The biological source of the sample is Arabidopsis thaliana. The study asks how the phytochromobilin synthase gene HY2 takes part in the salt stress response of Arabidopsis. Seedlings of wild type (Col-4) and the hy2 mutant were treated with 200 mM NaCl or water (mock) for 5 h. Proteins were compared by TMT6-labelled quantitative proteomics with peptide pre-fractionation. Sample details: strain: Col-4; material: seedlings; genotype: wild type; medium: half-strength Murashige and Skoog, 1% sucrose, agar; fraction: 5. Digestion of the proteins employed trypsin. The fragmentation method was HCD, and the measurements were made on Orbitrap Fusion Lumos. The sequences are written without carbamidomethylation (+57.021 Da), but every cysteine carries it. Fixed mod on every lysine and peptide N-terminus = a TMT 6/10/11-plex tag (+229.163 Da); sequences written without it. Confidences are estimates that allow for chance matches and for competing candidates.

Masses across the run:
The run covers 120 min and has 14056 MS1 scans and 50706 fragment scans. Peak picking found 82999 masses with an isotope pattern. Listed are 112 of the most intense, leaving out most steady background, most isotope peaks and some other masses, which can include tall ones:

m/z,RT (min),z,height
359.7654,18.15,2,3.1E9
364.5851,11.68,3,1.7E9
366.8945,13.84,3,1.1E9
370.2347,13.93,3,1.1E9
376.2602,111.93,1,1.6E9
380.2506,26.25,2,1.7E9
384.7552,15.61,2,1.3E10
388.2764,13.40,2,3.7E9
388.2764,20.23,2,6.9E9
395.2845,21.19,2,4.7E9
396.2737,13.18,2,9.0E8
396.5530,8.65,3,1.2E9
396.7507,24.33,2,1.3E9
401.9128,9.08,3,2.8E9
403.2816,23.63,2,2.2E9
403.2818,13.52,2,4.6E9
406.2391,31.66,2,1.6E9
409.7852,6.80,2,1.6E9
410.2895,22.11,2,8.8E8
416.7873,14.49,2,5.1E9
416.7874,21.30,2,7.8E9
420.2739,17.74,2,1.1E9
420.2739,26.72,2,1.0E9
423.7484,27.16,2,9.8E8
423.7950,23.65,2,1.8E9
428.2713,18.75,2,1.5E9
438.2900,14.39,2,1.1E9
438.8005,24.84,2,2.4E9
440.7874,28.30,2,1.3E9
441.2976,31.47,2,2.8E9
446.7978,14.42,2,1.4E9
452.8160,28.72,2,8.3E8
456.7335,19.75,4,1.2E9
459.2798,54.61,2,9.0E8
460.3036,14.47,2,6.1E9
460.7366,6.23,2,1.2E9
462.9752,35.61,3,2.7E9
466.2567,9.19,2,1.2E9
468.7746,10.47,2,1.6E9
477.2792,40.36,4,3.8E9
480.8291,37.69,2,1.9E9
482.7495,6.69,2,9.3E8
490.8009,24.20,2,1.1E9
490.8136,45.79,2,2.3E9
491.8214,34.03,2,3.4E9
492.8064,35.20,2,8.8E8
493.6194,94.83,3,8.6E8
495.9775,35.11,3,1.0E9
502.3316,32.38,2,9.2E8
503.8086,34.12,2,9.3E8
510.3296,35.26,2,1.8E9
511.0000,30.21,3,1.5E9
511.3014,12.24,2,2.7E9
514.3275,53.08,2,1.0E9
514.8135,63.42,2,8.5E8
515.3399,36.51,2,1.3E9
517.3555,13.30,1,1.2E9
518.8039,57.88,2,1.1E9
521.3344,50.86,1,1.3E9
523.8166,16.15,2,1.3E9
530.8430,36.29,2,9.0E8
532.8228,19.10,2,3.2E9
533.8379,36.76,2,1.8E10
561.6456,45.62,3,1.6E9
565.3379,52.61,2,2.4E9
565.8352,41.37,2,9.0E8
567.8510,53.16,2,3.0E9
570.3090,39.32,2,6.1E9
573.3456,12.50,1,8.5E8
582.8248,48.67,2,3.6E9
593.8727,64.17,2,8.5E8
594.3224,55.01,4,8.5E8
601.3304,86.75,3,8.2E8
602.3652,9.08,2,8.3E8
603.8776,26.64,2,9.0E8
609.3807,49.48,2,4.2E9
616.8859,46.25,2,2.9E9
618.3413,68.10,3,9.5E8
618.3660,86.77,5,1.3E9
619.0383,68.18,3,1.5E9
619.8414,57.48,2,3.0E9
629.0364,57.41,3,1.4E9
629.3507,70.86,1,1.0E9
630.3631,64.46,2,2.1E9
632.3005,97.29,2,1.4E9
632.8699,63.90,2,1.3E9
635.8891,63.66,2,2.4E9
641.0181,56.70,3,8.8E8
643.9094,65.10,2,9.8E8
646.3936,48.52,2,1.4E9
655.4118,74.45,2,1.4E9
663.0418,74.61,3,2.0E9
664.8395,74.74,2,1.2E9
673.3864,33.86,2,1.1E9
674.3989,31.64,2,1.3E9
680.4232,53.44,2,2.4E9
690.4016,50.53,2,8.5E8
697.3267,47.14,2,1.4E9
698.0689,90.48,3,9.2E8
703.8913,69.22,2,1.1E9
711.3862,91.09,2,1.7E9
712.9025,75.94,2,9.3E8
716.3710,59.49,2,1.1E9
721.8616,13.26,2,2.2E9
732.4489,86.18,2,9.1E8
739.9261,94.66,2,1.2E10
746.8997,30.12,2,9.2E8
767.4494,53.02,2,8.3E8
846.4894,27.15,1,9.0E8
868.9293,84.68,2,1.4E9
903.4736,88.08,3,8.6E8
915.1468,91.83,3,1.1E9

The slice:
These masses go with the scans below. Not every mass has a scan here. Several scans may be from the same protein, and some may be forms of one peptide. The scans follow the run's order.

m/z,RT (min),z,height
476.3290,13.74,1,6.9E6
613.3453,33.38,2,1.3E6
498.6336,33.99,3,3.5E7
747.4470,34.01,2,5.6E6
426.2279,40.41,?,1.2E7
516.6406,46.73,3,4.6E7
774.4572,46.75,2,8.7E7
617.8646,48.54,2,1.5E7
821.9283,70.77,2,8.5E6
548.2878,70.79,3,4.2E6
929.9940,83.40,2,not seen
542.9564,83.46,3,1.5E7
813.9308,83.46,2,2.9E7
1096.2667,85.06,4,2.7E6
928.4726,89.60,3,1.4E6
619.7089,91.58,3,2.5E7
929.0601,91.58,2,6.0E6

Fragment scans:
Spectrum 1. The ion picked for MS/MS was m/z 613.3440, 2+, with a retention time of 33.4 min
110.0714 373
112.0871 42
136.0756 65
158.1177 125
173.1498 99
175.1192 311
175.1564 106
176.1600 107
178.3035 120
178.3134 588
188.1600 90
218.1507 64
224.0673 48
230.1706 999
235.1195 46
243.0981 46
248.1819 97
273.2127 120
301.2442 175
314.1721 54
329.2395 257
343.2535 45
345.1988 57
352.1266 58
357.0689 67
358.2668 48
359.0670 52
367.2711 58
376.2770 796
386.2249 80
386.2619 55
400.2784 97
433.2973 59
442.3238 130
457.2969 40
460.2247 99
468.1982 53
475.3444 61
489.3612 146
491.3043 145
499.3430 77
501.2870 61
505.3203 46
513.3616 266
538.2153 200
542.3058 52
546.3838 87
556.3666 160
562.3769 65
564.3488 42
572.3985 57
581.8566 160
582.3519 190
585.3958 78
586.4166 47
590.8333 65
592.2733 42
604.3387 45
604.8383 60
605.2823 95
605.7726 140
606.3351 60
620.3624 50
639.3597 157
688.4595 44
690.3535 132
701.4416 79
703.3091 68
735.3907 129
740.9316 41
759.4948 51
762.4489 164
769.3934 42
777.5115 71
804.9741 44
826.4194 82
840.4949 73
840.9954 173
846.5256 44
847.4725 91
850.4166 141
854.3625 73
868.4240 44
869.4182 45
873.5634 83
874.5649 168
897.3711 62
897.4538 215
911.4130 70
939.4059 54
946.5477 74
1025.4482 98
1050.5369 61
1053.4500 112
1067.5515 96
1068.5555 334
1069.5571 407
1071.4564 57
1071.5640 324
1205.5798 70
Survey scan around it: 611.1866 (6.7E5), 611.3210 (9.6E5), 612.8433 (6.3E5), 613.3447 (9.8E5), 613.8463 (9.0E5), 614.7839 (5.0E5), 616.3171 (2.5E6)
Peptide: VAGYDDK
Certainty: 0.99
Peak identities:
230.1706,intact tag
376.2770,y1
329.2395,b1
897.4538,y6
301.2442,a1
491.3043,y2
850.4166,b6
735.3907,b5
400.2784,b2
826.4194,y5
136.0756,imm. Y
604.8383,precursor-NH3²⁺
606.3351,y3
620.3624,b4
358.2668,y1-H2O
604.3387,precursor-H2O²⁺
769.3934,y4
457.2969,b3

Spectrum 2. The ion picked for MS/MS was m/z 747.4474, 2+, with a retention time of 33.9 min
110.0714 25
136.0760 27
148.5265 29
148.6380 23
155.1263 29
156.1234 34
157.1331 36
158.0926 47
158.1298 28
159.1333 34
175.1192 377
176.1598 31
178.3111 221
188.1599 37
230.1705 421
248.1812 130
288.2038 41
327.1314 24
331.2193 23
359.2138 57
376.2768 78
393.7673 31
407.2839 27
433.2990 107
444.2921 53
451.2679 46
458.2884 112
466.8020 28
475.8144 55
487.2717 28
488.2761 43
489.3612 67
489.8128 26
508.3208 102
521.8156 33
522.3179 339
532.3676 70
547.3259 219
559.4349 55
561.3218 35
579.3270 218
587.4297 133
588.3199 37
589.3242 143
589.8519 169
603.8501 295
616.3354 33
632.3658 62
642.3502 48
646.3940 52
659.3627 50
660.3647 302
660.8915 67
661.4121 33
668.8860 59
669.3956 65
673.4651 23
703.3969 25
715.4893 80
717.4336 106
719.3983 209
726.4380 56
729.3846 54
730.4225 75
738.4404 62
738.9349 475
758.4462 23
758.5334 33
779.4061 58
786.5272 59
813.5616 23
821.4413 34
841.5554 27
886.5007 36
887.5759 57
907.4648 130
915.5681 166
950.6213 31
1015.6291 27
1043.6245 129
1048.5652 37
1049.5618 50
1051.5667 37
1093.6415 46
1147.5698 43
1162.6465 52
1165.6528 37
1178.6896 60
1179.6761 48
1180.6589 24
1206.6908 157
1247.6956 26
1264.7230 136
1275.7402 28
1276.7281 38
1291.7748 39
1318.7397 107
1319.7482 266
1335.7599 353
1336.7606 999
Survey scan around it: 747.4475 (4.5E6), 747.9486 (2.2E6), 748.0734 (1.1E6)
Peptide: KQAEQYLR
Certainty: 0.99
Peak identities:
738.9349,precursor-NH3²⁺
230.1705,intact tag
175.1192,y1
522.3179,b5²⁺
603.8501,b6²⁺
579.3270,y4
915.5681,b4
1206.6908,b6
587.4297,b1
907.4648,y7
1043.6245,b5
458.2884,b4²⁺
715.4893,b2
738.4404,precursor-H2O²⁺
1178.6896,a6
786.5272,b3
779.4061,y6
887.5759,a4
559.4349,a1
158.0926,y1-NH3
451.2679,y3
288.2038,y2
758.5334,a3
1015.6291,a5
136.0760,imm. Y

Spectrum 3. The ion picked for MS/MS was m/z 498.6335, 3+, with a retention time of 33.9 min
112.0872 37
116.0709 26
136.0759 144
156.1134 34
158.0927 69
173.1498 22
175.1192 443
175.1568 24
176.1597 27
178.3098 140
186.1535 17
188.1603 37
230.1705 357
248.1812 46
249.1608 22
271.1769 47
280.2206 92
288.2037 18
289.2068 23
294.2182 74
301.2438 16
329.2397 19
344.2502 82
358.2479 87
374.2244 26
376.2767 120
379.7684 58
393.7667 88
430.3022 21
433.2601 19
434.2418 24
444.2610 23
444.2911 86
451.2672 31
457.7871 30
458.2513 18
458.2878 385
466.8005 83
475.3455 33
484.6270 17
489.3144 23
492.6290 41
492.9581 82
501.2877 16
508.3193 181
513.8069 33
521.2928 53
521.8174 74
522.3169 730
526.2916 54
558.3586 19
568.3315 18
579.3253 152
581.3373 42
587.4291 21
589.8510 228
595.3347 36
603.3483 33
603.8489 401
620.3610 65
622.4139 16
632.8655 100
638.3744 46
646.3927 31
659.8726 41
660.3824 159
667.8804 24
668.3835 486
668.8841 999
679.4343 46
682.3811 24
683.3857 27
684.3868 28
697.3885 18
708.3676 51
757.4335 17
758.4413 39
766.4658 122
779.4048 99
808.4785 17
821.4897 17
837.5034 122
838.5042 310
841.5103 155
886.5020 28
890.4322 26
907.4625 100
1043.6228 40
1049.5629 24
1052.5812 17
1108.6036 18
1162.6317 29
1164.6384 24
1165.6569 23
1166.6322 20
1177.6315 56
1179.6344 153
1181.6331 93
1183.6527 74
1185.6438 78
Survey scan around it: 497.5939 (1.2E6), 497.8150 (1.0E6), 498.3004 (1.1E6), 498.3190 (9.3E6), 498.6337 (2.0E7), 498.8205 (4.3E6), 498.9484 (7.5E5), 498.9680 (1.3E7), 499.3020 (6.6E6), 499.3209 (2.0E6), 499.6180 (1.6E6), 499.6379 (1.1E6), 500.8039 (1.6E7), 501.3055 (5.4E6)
Same neutral mass as scan 2, at another charge and at about the same time. The peaks in common include that scan's b5²⁺, b6²⁺, y1, y2, y3, y4, y6 and y7.
Peptide: KQAEQYLR
Certainty: 0.99
Peak identities:
522.3169,b5²⁺
175.1192,y1
603.8489,b6²⁺
458.2878,b4²⁺
230.1705,intact tag
579.3253,y4
136.0759,imm. Y
907.4625,y7
779.4048,y6
393.7667,b3²⁺
358.2479,b2²⁺
492.9581,precursor-NH3³⁺
294.2182,b1²⁺
158.0927,y1-NH3
708.3676,y5
271.1769,y2-NH3
492.6290,precursor-H2O³⁺
1043.6228,b5
112.0872,imm. R-NH3
595.3347,b6-NH3²⁺
513.8069,b5-NH3²⁺
451.2672,y3
890.4322,y7-NH3
434.2418,y3-NH3
587.4291,b1
288.2037,y2

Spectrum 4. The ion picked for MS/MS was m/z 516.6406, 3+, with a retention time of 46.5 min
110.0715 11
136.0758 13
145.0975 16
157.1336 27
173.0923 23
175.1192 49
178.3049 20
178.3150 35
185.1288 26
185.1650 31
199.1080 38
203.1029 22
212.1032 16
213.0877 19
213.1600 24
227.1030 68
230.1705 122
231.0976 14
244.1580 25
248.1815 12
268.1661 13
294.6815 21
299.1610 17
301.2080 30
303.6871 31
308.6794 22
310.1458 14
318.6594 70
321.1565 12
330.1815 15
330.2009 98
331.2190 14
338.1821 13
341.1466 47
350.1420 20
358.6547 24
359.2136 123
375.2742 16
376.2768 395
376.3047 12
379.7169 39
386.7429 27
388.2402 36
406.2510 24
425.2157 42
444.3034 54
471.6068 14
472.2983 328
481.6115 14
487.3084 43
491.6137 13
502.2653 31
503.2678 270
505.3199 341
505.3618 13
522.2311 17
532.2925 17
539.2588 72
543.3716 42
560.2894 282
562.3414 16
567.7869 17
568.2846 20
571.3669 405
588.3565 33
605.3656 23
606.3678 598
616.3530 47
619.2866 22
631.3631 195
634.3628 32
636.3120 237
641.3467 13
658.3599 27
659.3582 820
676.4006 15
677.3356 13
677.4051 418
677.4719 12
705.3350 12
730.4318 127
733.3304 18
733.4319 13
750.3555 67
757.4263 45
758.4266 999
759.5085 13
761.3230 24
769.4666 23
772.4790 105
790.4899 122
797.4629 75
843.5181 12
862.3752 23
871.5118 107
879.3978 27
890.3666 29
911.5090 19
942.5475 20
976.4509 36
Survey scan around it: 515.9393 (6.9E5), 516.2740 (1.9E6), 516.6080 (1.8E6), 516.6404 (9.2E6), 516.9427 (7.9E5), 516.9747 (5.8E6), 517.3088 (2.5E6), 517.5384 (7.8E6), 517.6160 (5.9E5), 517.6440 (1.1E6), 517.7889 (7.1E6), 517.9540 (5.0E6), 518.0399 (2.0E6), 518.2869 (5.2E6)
Peptide: ASN[Deamidated]GVVIATEK
Certainty: 0.99
Peak identities:
758.4266,b6
659.3582,b5
606.3678,y3
677.4051,y4
376.2768,y1
505.3199,y2
560.2894,b4
503.2678,b3
631.3631,a5
730.4318,a6
230.1705,intact tag
790.4899,y5
871.5118,b7
772.4790,y5-H2O
330.2009,y4-H2O²⁺
487.3084,y2-H2O
388.2402,b2
588.3565,y3-H2O
185.1650,int. VI-CO
303.6871,y3²⁺
301.2080,b1
386.7429,y5-H2O²⁺
157.1336,int. IA-CO
185.1288,int. IA
244.1580,y2-H2O²⁺
213.1600,int. VI
173.0923,int. AT
203.1029,int. TE-CO
294.6815,y3-H2O²⁺
942.5475,b8
213.0877,int. TE-H2O
532.2925,a4
145.0975,int. AT-CO
231.0976,int. TE
641.3467,b5-H2O
843.5181,a7

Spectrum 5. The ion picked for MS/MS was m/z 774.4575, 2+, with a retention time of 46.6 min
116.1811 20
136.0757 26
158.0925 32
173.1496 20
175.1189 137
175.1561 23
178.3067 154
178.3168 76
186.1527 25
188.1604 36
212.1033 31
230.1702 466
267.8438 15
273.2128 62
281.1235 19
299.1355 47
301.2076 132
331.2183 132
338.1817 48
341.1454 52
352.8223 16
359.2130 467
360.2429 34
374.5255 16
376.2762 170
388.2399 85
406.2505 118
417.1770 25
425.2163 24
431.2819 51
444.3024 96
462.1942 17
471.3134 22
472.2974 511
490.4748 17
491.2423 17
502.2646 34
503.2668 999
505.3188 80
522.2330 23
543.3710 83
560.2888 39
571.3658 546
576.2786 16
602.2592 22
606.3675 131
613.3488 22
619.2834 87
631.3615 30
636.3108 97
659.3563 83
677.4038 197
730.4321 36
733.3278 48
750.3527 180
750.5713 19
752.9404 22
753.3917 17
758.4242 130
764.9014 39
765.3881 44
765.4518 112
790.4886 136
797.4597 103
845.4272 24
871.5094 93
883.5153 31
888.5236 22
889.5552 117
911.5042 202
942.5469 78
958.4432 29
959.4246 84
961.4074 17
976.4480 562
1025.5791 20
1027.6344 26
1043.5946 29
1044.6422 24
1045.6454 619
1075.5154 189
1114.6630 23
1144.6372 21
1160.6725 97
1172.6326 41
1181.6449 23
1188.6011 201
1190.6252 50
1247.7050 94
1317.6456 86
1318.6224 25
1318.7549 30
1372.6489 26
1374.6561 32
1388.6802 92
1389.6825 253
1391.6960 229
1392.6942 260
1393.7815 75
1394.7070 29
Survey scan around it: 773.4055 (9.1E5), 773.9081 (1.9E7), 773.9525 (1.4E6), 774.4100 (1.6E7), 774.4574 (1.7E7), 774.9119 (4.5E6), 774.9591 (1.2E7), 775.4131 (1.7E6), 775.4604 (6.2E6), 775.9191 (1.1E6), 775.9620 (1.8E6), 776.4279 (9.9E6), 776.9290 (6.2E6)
Same neutral mass as scan 4, at another charge and at about the same time. The peaks in common include scan 4's b6, b7, b8, y1, y2, y3, y4 and y5.
Peptide: ASN[Deamidated]GVVIATEK
Certainty: 0.99
Peak identities:
503.2668,b3
1045.6454,y8
230.1702,intact tag
677.4038,y4
376.2762,y1
790.4886,y5
301.2076,b1
606.3675,y3
758.4242,b6
889.5552,y6
765.4518,precursor-H2O²⁺
1160.6725,y9
1247.7050,y10
871.5094,b7
388.2399,b2
659.3563,b5
505.3188,y2
942.5469,b8
273.2128,a1
1172.6326,b10
560.2888,b4
730.4321,a6
360.2429,a2
631.3615,a5
1043.5946,b9
1027.6344,y8-H2O
1144.6372,a10
1025.5791,b9-H2O

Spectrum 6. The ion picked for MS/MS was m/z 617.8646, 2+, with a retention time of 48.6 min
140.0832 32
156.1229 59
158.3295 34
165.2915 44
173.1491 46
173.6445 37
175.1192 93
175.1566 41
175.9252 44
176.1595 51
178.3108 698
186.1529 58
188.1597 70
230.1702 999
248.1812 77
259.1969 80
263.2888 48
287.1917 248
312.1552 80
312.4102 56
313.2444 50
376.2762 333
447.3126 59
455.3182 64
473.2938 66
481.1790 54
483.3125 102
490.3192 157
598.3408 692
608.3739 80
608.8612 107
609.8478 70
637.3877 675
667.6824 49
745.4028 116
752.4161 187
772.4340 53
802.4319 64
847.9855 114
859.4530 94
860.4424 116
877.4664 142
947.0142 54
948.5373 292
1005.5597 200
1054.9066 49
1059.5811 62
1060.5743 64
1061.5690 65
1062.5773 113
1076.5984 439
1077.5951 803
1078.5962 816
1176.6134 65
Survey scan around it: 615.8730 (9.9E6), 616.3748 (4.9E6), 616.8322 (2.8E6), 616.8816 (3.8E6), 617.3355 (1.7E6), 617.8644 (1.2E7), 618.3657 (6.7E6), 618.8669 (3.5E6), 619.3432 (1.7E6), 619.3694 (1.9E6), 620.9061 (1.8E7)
Peptide: GPVDFNK
Certainty: 0.99
Peak identities:
230.1702,intact tag
598.3408,b4
637.3877,y3
376.2762,y1
948.5373,y6
287.1917,b1
752.4161,y4
490.3192,y2
745.4028,b5
608.8612,precursor-H2O²⁺
483.3125,b3
859.4530,b6
259.1969,a1
312.1552,int. PVD
473.2938,y2-NH3
455.3182,a3

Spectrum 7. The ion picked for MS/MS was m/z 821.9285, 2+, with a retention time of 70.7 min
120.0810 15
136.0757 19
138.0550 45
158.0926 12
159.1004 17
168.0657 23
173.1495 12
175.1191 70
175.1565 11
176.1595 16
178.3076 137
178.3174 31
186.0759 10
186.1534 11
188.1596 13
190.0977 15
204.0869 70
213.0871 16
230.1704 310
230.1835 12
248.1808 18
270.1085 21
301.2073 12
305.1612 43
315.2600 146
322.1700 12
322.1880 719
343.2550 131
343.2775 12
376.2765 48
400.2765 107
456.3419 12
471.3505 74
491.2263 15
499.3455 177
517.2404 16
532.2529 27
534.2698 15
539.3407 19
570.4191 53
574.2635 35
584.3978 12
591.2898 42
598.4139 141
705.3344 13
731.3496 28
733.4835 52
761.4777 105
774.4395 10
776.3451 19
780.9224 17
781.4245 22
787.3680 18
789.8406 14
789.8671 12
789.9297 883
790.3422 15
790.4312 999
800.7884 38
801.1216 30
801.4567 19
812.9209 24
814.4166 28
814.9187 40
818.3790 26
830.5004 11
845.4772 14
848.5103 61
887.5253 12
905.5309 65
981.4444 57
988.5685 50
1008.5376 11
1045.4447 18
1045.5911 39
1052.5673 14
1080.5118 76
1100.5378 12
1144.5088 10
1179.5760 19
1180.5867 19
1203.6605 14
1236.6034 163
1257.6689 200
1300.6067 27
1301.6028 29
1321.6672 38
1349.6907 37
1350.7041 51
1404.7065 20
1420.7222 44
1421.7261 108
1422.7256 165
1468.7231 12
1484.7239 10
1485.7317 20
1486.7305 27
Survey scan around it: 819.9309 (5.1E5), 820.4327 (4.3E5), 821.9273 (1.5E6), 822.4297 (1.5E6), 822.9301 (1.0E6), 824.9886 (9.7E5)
Peptide: IGVVYSGM[Oxidation]GPDFR
Certainty: 0.99
Peak identities:
790.4312,precursor-CH4SO²⁺+i
789.9297,precursor-CH4SO²⁺
322.1880,y2
230.1704,intact tag
1257.6689,b11-CH4SO
499.3455,b3
1236.6034,y12-CH4SO
315.2600,a1
598.4139,b4
343.2550,b1
400.2765,b2
761.4777,b5
1080.5118,y10-CH4SO
471.3505,a3
175.1191,y1
905.5309,b7
848.5103,b6
981.4444,y9-CH4SO
570.4191,a4
733.4835,a5
988.5685,b8-CH4SO
305.1612,y2-NH3
591.2898,y5
1045.5911,b9-CH4SO
1321.6672,b11
574.2635,y5-NH3
1301.6028,y12+i
731.3496,y7-CH4SO
1300.6067,y12
818.3790,y8-CH4SO
812.9209,precursor-H2O²⁺
270.1085,int. GPD
136.0757,imm. Y
1180.5867,y11-CH4SO+i
1179.5760,y11-CH4SO
1045.4447,y9
517.2404,y4-NH3
534.2698,y4
120.0810,imm. F
1052.5673,b8
158.0926,y1-NH3
887.5253,b7-H2O
830.5004,b6-H2O
1144.5088,y10

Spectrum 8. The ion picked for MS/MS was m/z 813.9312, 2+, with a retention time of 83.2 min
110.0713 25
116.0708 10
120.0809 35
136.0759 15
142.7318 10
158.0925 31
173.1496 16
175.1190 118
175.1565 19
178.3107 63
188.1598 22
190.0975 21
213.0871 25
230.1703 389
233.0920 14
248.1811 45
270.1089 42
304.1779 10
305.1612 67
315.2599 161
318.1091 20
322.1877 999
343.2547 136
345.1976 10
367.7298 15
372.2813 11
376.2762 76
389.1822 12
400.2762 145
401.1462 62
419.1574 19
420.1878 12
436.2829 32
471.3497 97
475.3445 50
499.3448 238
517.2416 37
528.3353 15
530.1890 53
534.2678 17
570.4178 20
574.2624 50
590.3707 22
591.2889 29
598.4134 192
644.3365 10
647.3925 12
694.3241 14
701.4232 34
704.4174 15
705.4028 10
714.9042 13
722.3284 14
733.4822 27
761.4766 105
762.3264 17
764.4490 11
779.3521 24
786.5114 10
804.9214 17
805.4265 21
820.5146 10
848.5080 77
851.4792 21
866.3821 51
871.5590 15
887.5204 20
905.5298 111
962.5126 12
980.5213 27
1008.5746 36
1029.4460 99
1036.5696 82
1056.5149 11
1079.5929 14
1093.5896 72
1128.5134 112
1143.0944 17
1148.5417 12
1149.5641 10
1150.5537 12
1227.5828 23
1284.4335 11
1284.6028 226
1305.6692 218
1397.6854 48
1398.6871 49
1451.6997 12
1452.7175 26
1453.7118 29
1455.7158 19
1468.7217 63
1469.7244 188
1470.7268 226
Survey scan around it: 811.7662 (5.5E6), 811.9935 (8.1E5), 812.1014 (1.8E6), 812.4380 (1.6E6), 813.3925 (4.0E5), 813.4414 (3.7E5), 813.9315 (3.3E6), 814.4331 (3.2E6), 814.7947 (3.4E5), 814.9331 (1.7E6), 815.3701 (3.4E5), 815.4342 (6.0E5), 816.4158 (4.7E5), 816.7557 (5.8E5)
Against scan 7, this peptide measures about 15.99 Da lighter. The peaks in common include that scan's b4, b5, b6, b7, y1, y2, y4 and y5. Moved by the same mass: scan 7's b8 to 1036.5696, b11 to 1305.6692, y9 to 1029.4460, y10 to 1128.5134, y12 to 1284.6028.
Peptide: IGVVYSGMGPDFR
Certainty: 0.99
Peak identities:
322.1877,y2
230.1703,intact tag
499.3448,b3
1284.6028,y12
1305.6692,b11
598.4134,b4
315.2599,a1
400.2762,b2
343.2547,b1
175.1190,y1
1128.5134,y10
905.5298,b7
761.4766,b5
1029.4460,y9
471.3497,a3
1036.5696,b8
848.5080,b6
1093.5896,b9
305.1612,y2-NH3
401.1462,int. MGPD
866.3821,y8
574.2624,y5-NH3
270.1089,int. GPD
517.2416,y4-NH3
1008.5746,a8
120.0809,imm. F
158.0925,y1-NH3
591.2889,y5
733.4822,a5
213.0871,int. PD
779.3521,y7
1227.5828,y11
805.4265,precursor-H2O²⁺+i
887.5204,b7-H2O
570.4178,a4
762.3264,y7-NH3
804.9214,precursor-H2O²⁺
534.2678,y4
136.0759,imm. Y
722.3284,y6
420.1878,y3-NH3
372.2813,a2
820.5146,a6
304.1779,y2-H2O

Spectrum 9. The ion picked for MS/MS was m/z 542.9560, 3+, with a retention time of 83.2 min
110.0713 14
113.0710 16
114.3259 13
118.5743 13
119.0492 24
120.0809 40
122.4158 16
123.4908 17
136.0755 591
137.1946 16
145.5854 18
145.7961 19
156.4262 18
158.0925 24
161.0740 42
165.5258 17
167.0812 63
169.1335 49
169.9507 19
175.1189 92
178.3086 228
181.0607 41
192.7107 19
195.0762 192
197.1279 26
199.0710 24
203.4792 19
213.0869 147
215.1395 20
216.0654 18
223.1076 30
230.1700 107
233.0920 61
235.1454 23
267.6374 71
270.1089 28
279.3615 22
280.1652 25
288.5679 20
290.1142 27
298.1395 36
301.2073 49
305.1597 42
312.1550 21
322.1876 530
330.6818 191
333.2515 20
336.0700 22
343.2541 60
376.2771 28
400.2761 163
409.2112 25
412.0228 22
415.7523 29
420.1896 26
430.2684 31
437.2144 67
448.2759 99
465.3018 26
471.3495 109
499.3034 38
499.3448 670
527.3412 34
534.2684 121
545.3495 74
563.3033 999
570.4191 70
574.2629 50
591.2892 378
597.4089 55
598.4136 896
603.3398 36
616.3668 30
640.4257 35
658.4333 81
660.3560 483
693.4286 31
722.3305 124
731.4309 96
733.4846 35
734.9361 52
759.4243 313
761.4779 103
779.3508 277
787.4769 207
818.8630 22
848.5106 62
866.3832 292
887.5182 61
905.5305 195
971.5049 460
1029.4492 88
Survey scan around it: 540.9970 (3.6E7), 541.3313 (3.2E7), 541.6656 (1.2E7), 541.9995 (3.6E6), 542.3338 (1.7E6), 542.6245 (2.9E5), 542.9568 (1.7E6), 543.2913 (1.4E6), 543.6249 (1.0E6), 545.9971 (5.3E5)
Same neutral mass as scan 8, at another charge and at about the same time. Shared peaks include scan 8's y1, y2, y4, y5, y6, y7, y8 and y9.
Peptide: IGVVYSGMGPDFR
Certainty: 0.99
Peak identities:
598.4136,b4
499.3448,b3
136.0755,imm. Y
322.1876,y2
591.2892,y5
866.3832,y8
779.3508,y7
905.5305,b7
400.2761,b2
213.0869,int. PD
722.3305,y6
534.2684,y4
471.3495,a3
230.1700,intact tag
761.4779,b5
175.1189,y1
1029.4492,y9
267.6374,y4²⁺
570.4191,a4
437.2144,y3
848.5106,b6
887.5182,b7-H2O
343.2541,b1
574.2629,y5-NH3
305.1597,y2-NH3
120.0809,imm. F
733.4846,a5
270.1089,int. GPD
420.1896,y3-NH3
158.0925,y1-NH3

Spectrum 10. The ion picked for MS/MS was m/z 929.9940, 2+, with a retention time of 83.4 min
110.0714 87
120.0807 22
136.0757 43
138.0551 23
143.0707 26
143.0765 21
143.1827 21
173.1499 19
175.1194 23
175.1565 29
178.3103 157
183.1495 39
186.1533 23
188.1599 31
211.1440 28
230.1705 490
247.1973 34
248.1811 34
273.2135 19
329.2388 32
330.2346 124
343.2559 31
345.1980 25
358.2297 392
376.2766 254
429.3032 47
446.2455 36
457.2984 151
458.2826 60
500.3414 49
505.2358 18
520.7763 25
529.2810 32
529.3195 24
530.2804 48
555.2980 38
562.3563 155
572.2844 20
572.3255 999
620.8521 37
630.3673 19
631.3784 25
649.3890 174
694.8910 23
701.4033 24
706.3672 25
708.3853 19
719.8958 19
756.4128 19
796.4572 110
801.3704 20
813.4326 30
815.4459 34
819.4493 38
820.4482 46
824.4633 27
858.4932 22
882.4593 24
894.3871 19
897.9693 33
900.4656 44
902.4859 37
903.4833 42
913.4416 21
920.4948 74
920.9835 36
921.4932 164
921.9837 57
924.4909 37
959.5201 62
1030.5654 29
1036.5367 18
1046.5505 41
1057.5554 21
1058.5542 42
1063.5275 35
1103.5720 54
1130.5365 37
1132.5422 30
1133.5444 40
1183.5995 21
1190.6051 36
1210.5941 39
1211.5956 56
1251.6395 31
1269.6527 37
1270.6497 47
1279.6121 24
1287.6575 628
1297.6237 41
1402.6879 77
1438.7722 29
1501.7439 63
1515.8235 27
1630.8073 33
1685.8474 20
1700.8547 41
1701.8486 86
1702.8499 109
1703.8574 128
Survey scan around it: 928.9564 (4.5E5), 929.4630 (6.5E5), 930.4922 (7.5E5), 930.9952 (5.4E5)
Peptide: QVDPSGSYFSWK
Certainty: 0.99
Peak identities:
572.3255,b3
1287.6575,y9
230.1705,intact tag
358.2297,b1
376.2766,y1
649.3890,y3
562.3563,y2
457.2984,b2
330.2346,a1
796.4572,y4
1402.6879,y10
1501.7439,y11
959.5201,y5
1211.5956,b9+i
1103.5720,y7
1270.6497,y9-H2O+i
429.3032,a2
900.4656,b7
136.0757,imm. Y
1046.5505,y6
1297.6237,b10
1210.5941,b9
555.2980,b3-NH3
1269.6527,y9-H2O
1190.6051,y8
920.9835,precursor-H2O²⁺
1063.5275,b8
813.4326,b6
631.3784,y3-H2O
882.4593,b7-H2O
1279.6121,b10-H2O
120.0807,imm. F
756.4128,b5

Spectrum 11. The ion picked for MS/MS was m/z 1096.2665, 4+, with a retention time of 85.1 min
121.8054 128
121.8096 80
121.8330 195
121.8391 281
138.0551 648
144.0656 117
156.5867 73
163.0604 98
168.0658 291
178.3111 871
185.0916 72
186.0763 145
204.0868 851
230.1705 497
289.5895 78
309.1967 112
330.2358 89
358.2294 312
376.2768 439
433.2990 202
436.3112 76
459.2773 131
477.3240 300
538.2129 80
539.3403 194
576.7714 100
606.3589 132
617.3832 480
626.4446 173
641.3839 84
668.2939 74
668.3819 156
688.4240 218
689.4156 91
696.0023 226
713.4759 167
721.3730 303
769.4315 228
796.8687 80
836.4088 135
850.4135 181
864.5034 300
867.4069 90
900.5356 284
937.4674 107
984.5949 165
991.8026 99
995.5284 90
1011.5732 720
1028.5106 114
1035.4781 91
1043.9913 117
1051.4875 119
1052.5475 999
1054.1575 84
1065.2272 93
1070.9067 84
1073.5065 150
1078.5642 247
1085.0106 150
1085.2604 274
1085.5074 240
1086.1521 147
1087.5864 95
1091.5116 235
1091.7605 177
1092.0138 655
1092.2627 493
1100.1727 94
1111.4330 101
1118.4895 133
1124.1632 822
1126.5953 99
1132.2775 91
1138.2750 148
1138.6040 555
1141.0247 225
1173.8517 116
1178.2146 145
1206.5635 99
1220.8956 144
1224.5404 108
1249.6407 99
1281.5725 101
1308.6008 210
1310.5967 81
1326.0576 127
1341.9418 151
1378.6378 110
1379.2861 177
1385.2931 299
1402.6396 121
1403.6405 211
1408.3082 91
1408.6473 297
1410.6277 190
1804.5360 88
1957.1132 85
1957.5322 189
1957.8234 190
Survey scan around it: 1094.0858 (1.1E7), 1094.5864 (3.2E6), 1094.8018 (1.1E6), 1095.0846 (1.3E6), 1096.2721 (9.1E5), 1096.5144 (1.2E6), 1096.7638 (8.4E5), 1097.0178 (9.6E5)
Peptide: QTFDESNTEETVTCVLPDREECNRDDFPVEYK isolated at M+1
Certainty: 0.85
Next best: QTFDESNTEETVTCVLPDREECN[Deamidated]RDDFPVEYK, probability 0.05
Peak identities, assuming the first:
1124.1632,b26³⁺
1011.5732,y6
1092.0138,y15-H2O²⁺
230.1705,intact tag
376.2768,y1
358.2294,b1
721.3730,b4
864.5034,y5
1091.5116,precursor-H2O⁴⁺
696.0023,y14³⁺
1141.0247,y16-NH3²⁺
539.3403,y2
1410.6277,b10
850.4135,b5
1091.7605,precursor-NH3⁴⁺
668.3819,y3
1341.9418,y31³⁺
1220.8956,y28³⁺
836.4088,y11²⁺
459.2773,b2
1051.4875,b7
1281.5725,b9
1126.5953,y7
330.2358,a1

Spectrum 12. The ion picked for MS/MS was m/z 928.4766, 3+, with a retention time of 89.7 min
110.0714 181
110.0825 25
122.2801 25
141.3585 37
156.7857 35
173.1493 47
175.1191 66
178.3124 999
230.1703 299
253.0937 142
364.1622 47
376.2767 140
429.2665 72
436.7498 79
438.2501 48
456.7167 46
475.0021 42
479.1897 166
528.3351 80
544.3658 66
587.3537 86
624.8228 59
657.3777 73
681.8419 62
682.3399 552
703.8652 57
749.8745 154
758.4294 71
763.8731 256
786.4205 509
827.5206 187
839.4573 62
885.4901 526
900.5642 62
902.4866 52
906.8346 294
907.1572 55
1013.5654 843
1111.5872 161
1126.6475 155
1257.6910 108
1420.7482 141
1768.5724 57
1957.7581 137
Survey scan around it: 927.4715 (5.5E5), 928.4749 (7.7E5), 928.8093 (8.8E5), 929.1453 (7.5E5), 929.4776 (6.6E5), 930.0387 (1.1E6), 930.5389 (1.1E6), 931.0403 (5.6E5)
Peptide: QAVEEVPEHDYMIPLSEAEVIR
Certainty: 0.99
Peak identities:
1013.5654,y9
682.3399,b10²⁺
885.4901,b6
786.4205,b5
230.1703,intact tag
763.8731,b11²⁺
110.0714,imm. H
479.1897,int. PEHD
1111.5872,b8
1126.6475,y10
253.0937,int. HD
1420.7482,y12
1257.6910,y11
587.3537,y5
528.3351,b3
657.3777,b4
429.2665,b2
758.4294,a5
175.1191,y1
624.8228,b9²⁺
364.1622,int. PEH

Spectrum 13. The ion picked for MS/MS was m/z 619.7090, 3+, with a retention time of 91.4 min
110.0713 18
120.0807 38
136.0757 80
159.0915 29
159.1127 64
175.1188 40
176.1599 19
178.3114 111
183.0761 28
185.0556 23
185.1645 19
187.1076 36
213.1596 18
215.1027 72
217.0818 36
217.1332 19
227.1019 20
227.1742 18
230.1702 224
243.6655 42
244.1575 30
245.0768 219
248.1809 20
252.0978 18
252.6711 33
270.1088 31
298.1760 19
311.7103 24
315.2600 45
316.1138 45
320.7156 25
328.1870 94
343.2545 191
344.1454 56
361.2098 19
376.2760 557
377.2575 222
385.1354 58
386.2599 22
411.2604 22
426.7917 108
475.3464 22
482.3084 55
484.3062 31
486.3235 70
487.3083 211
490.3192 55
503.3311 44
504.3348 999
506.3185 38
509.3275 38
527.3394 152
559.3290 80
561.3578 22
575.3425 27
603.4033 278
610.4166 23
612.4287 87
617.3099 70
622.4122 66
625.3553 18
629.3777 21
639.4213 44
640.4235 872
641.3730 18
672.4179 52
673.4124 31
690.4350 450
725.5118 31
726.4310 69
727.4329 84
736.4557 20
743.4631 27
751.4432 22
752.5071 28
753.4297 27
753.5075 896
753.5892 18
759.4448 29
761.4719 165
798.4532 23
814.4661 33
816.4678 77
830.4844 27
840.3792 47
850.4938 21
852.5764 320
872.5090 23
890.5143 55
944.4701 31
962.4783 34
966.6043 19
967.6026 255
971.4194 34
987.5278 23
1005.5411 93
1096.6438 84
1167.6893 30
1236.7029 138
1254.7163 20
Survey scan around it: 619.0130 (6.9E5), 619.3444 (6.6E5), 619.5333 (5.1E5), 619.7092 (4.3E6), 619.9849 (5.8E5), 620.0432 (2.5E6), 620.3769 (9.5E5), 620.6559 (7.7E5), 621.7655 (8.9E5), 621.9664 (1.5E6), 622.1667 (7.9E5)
Peptide: LPSILVDEASVQK
Certainty: 0.99
Peak identities:
504.3348,y2
753.5075,b5
640.4235,b4
376.2760,y1
690.4350,y4
852.5764,b6
603.4033,y3
967.6026,b7
230.1702,intact tag
245.0768,int. DE
487.3083,y2-NH3
343.2545,b1
761.4719,y5
527.3394,b3
1236.7029,b10-H2O
328.1870,int. LVD
1005.5411,y7
612.4287,a4
1096.6438,b8
215.1027,int. VD
486.3235,y2-H2O
622.4122,b4-H2O
159.1127,int. SV-CO
344.1454,int. VDE
890.5143,y6
672.4179,y4-H2O
316.1138,int. DEA
315.2600,a1
509.3275,b3-H2O
187.1076,int. SV
217.0818,int. DE-CO
252.6711,y2²⁺
725.5118,a5
673.4124,y4-NH3
244.1575,y2-NH3²⁺
1167.6893,b9
743.4631,y5-H2O
872.5090,y6-H2O
987.5278,y7-H2O
411.2604,int. PSIL
1254.7163,b10
185.1645,int. LV-CO
298.1760,int. PSI
213.1596,int. LV
227.1742,int. IL
625.3553,int. PSILVD
Probable co-eluting peptide: ITDLSGPESPFPPLR, charge 3, m/z 619.01; its peaks: y1 175.1188, y4 482.3084, b3 559.3290, y5 629.3777, y6 726.4310, b5 759.4448, b6 816.4678

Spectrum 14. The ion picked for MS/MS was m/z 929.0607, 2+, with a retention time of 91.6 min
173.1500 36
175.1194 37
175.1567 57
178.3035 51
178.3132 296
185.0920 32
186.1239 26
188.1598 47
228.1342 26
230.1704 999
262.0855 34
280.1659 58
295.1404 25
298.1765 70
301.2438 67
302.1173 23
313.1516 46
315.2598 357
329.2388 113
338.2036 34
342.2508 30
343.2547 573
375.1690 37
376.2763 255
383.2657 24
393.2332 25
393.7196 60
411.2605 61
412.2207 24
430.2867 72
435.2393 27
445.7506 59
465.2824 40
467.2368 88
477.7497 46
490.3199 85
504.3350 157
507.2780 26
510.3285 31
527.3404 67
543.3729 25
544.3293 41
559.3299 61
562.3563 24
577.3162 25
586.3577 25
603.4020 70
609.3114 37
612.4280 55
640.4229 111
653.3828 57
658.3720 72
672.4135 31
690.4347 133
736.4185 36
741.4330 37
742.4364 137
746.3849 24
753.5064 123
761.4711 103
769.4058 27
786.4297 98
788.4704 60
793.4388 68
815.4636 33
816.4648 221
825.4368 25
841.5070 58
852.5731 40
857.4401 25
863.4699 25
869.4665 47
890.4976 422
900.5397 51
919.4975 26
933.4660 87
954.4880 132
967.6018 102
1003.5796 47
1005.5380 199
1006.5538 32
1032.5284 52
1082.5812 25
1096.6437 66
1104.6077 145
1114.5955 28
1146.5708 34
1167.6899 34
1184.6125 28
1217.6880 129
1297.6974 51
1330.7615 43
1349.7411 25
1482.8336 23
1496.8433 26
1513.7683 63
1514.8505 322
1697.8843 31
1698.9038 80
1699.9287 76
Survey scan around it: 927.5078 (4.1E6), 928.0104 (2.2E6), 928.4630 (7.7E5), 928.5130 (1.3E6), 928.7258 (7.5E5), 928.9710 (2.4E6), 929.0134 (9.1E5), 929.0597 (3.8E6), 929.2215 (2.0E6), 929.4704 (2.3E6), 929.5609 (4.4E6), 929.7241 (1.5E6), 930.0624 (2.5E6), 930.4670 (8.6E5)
The same neutral mass as scan 13, at another charge and at about the same time. Recurring here: that scan's b8, b9, y1, y2, y3, y4, y5 and y7.
Peptide: LPSILVDEASVQK
Certainty: 0.99
Peak identities:
230.1704,intact tag
343.2547,b1
315.2598,a1
1514.8505,y12
376.2763,y1
1005.5380,y7
504.3350,y2
1104.6077,y8
690.4347,y4
1217.6880,y9
753.5064,b5
640.4229,b4
761.4711,y5
967.6018,b7
298.1765,int. PSI
603.4020,y3
527.3404,b3
1096.6437,b8
411.2605,int. PSIL
280.1659,int. PSI-H2O
612.4280,a4
1330.7615,y10
852.5731,b6
1167.6899,b9
185.0920,int. PS
510.3285,int. PSILV
672.4135,y4-H2O
1496.8433,y12-H2O
228.1342,int. VQ

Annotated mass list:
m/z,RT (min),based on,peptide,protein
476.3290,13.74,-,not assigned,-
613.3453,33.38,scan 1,VAGYDDK,PAB1 (or a close relative)
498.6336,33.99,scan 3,KQAEQYLR,PAB1 (or a close relative)
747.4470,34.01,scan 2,KQAEQYLR,PAB1 (or a close relative)
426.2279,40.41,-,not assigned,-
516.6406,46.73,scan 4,ASN[Deamidated]GVVIATEK,PAB1 (or a close relative)
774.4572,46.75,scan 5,ASN[Deamidated]GVVIATEK,PAB1 (or a close relative)
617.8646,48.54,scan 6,GPVDFNK,3-methyl-2-oxobutanoate dehydrogenase (2-methylpropanoyl-transferring) (A0A5S9WMK4) (or a close relative)
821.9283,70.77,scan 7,IGVVYSGM[Oxidation]GPDFR,PAB1
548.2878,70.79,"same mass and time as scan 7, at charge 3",IGVVYSGM[Oxidation]GPDFR,PAB1
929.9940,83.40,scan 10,QVDPSGSYFSWK,PAB1 (or a close relative)
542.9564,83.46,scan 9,IGVVYSGMGPDFR,PAB1
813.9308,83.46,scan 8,IGVVYSGMGPDFR,PAB1
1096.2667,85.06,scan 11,QTFDESNTEETVTCVLPDREECNRDDFPVEYK isolated at M+1,3-methyl-2-oxobutanoate dehydrogenase (2-methylpropanoyl-transferring) (A0A5S9WMK4)
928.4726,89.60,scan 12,QAVEEVPEHDYMIPLSEAEVIR,3-methyl-2-oxobutanoate dehydrogenase (2-methylpropanoyl-transferring) (A0A5S9WMK4)
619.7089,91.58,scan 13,LPSILVDEASVQK,PAB1 (or a close relative)
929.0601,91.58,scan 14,LPSILVDEASVQK,PAB1 (or a close relative)

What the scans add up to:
- Scans 1, 2, 3, 4, 5, 7, 8, 9, 10, 13 and 14: 6 peptides of Proteasome subunit alpha type-2-A (PAB1, O23708). These scans cover residues 40-50, 52-64, 72-84, 92-99, 136-142 and 148-159 of its 235 residues. 5 of the peptides could also come from a close relative.
- Scans 6, 11 and 12: 3 peptides of 3-methyl-2-oxobutanoate dehydrogenase (2-methylpropanoyl-transferring) (C24_LOCUS4564, A0A5S9WMK4). These scans cover residues 381-412, 482-488 and 794-815 of its 977 residues. 1 of the peptides could also come from a close relative.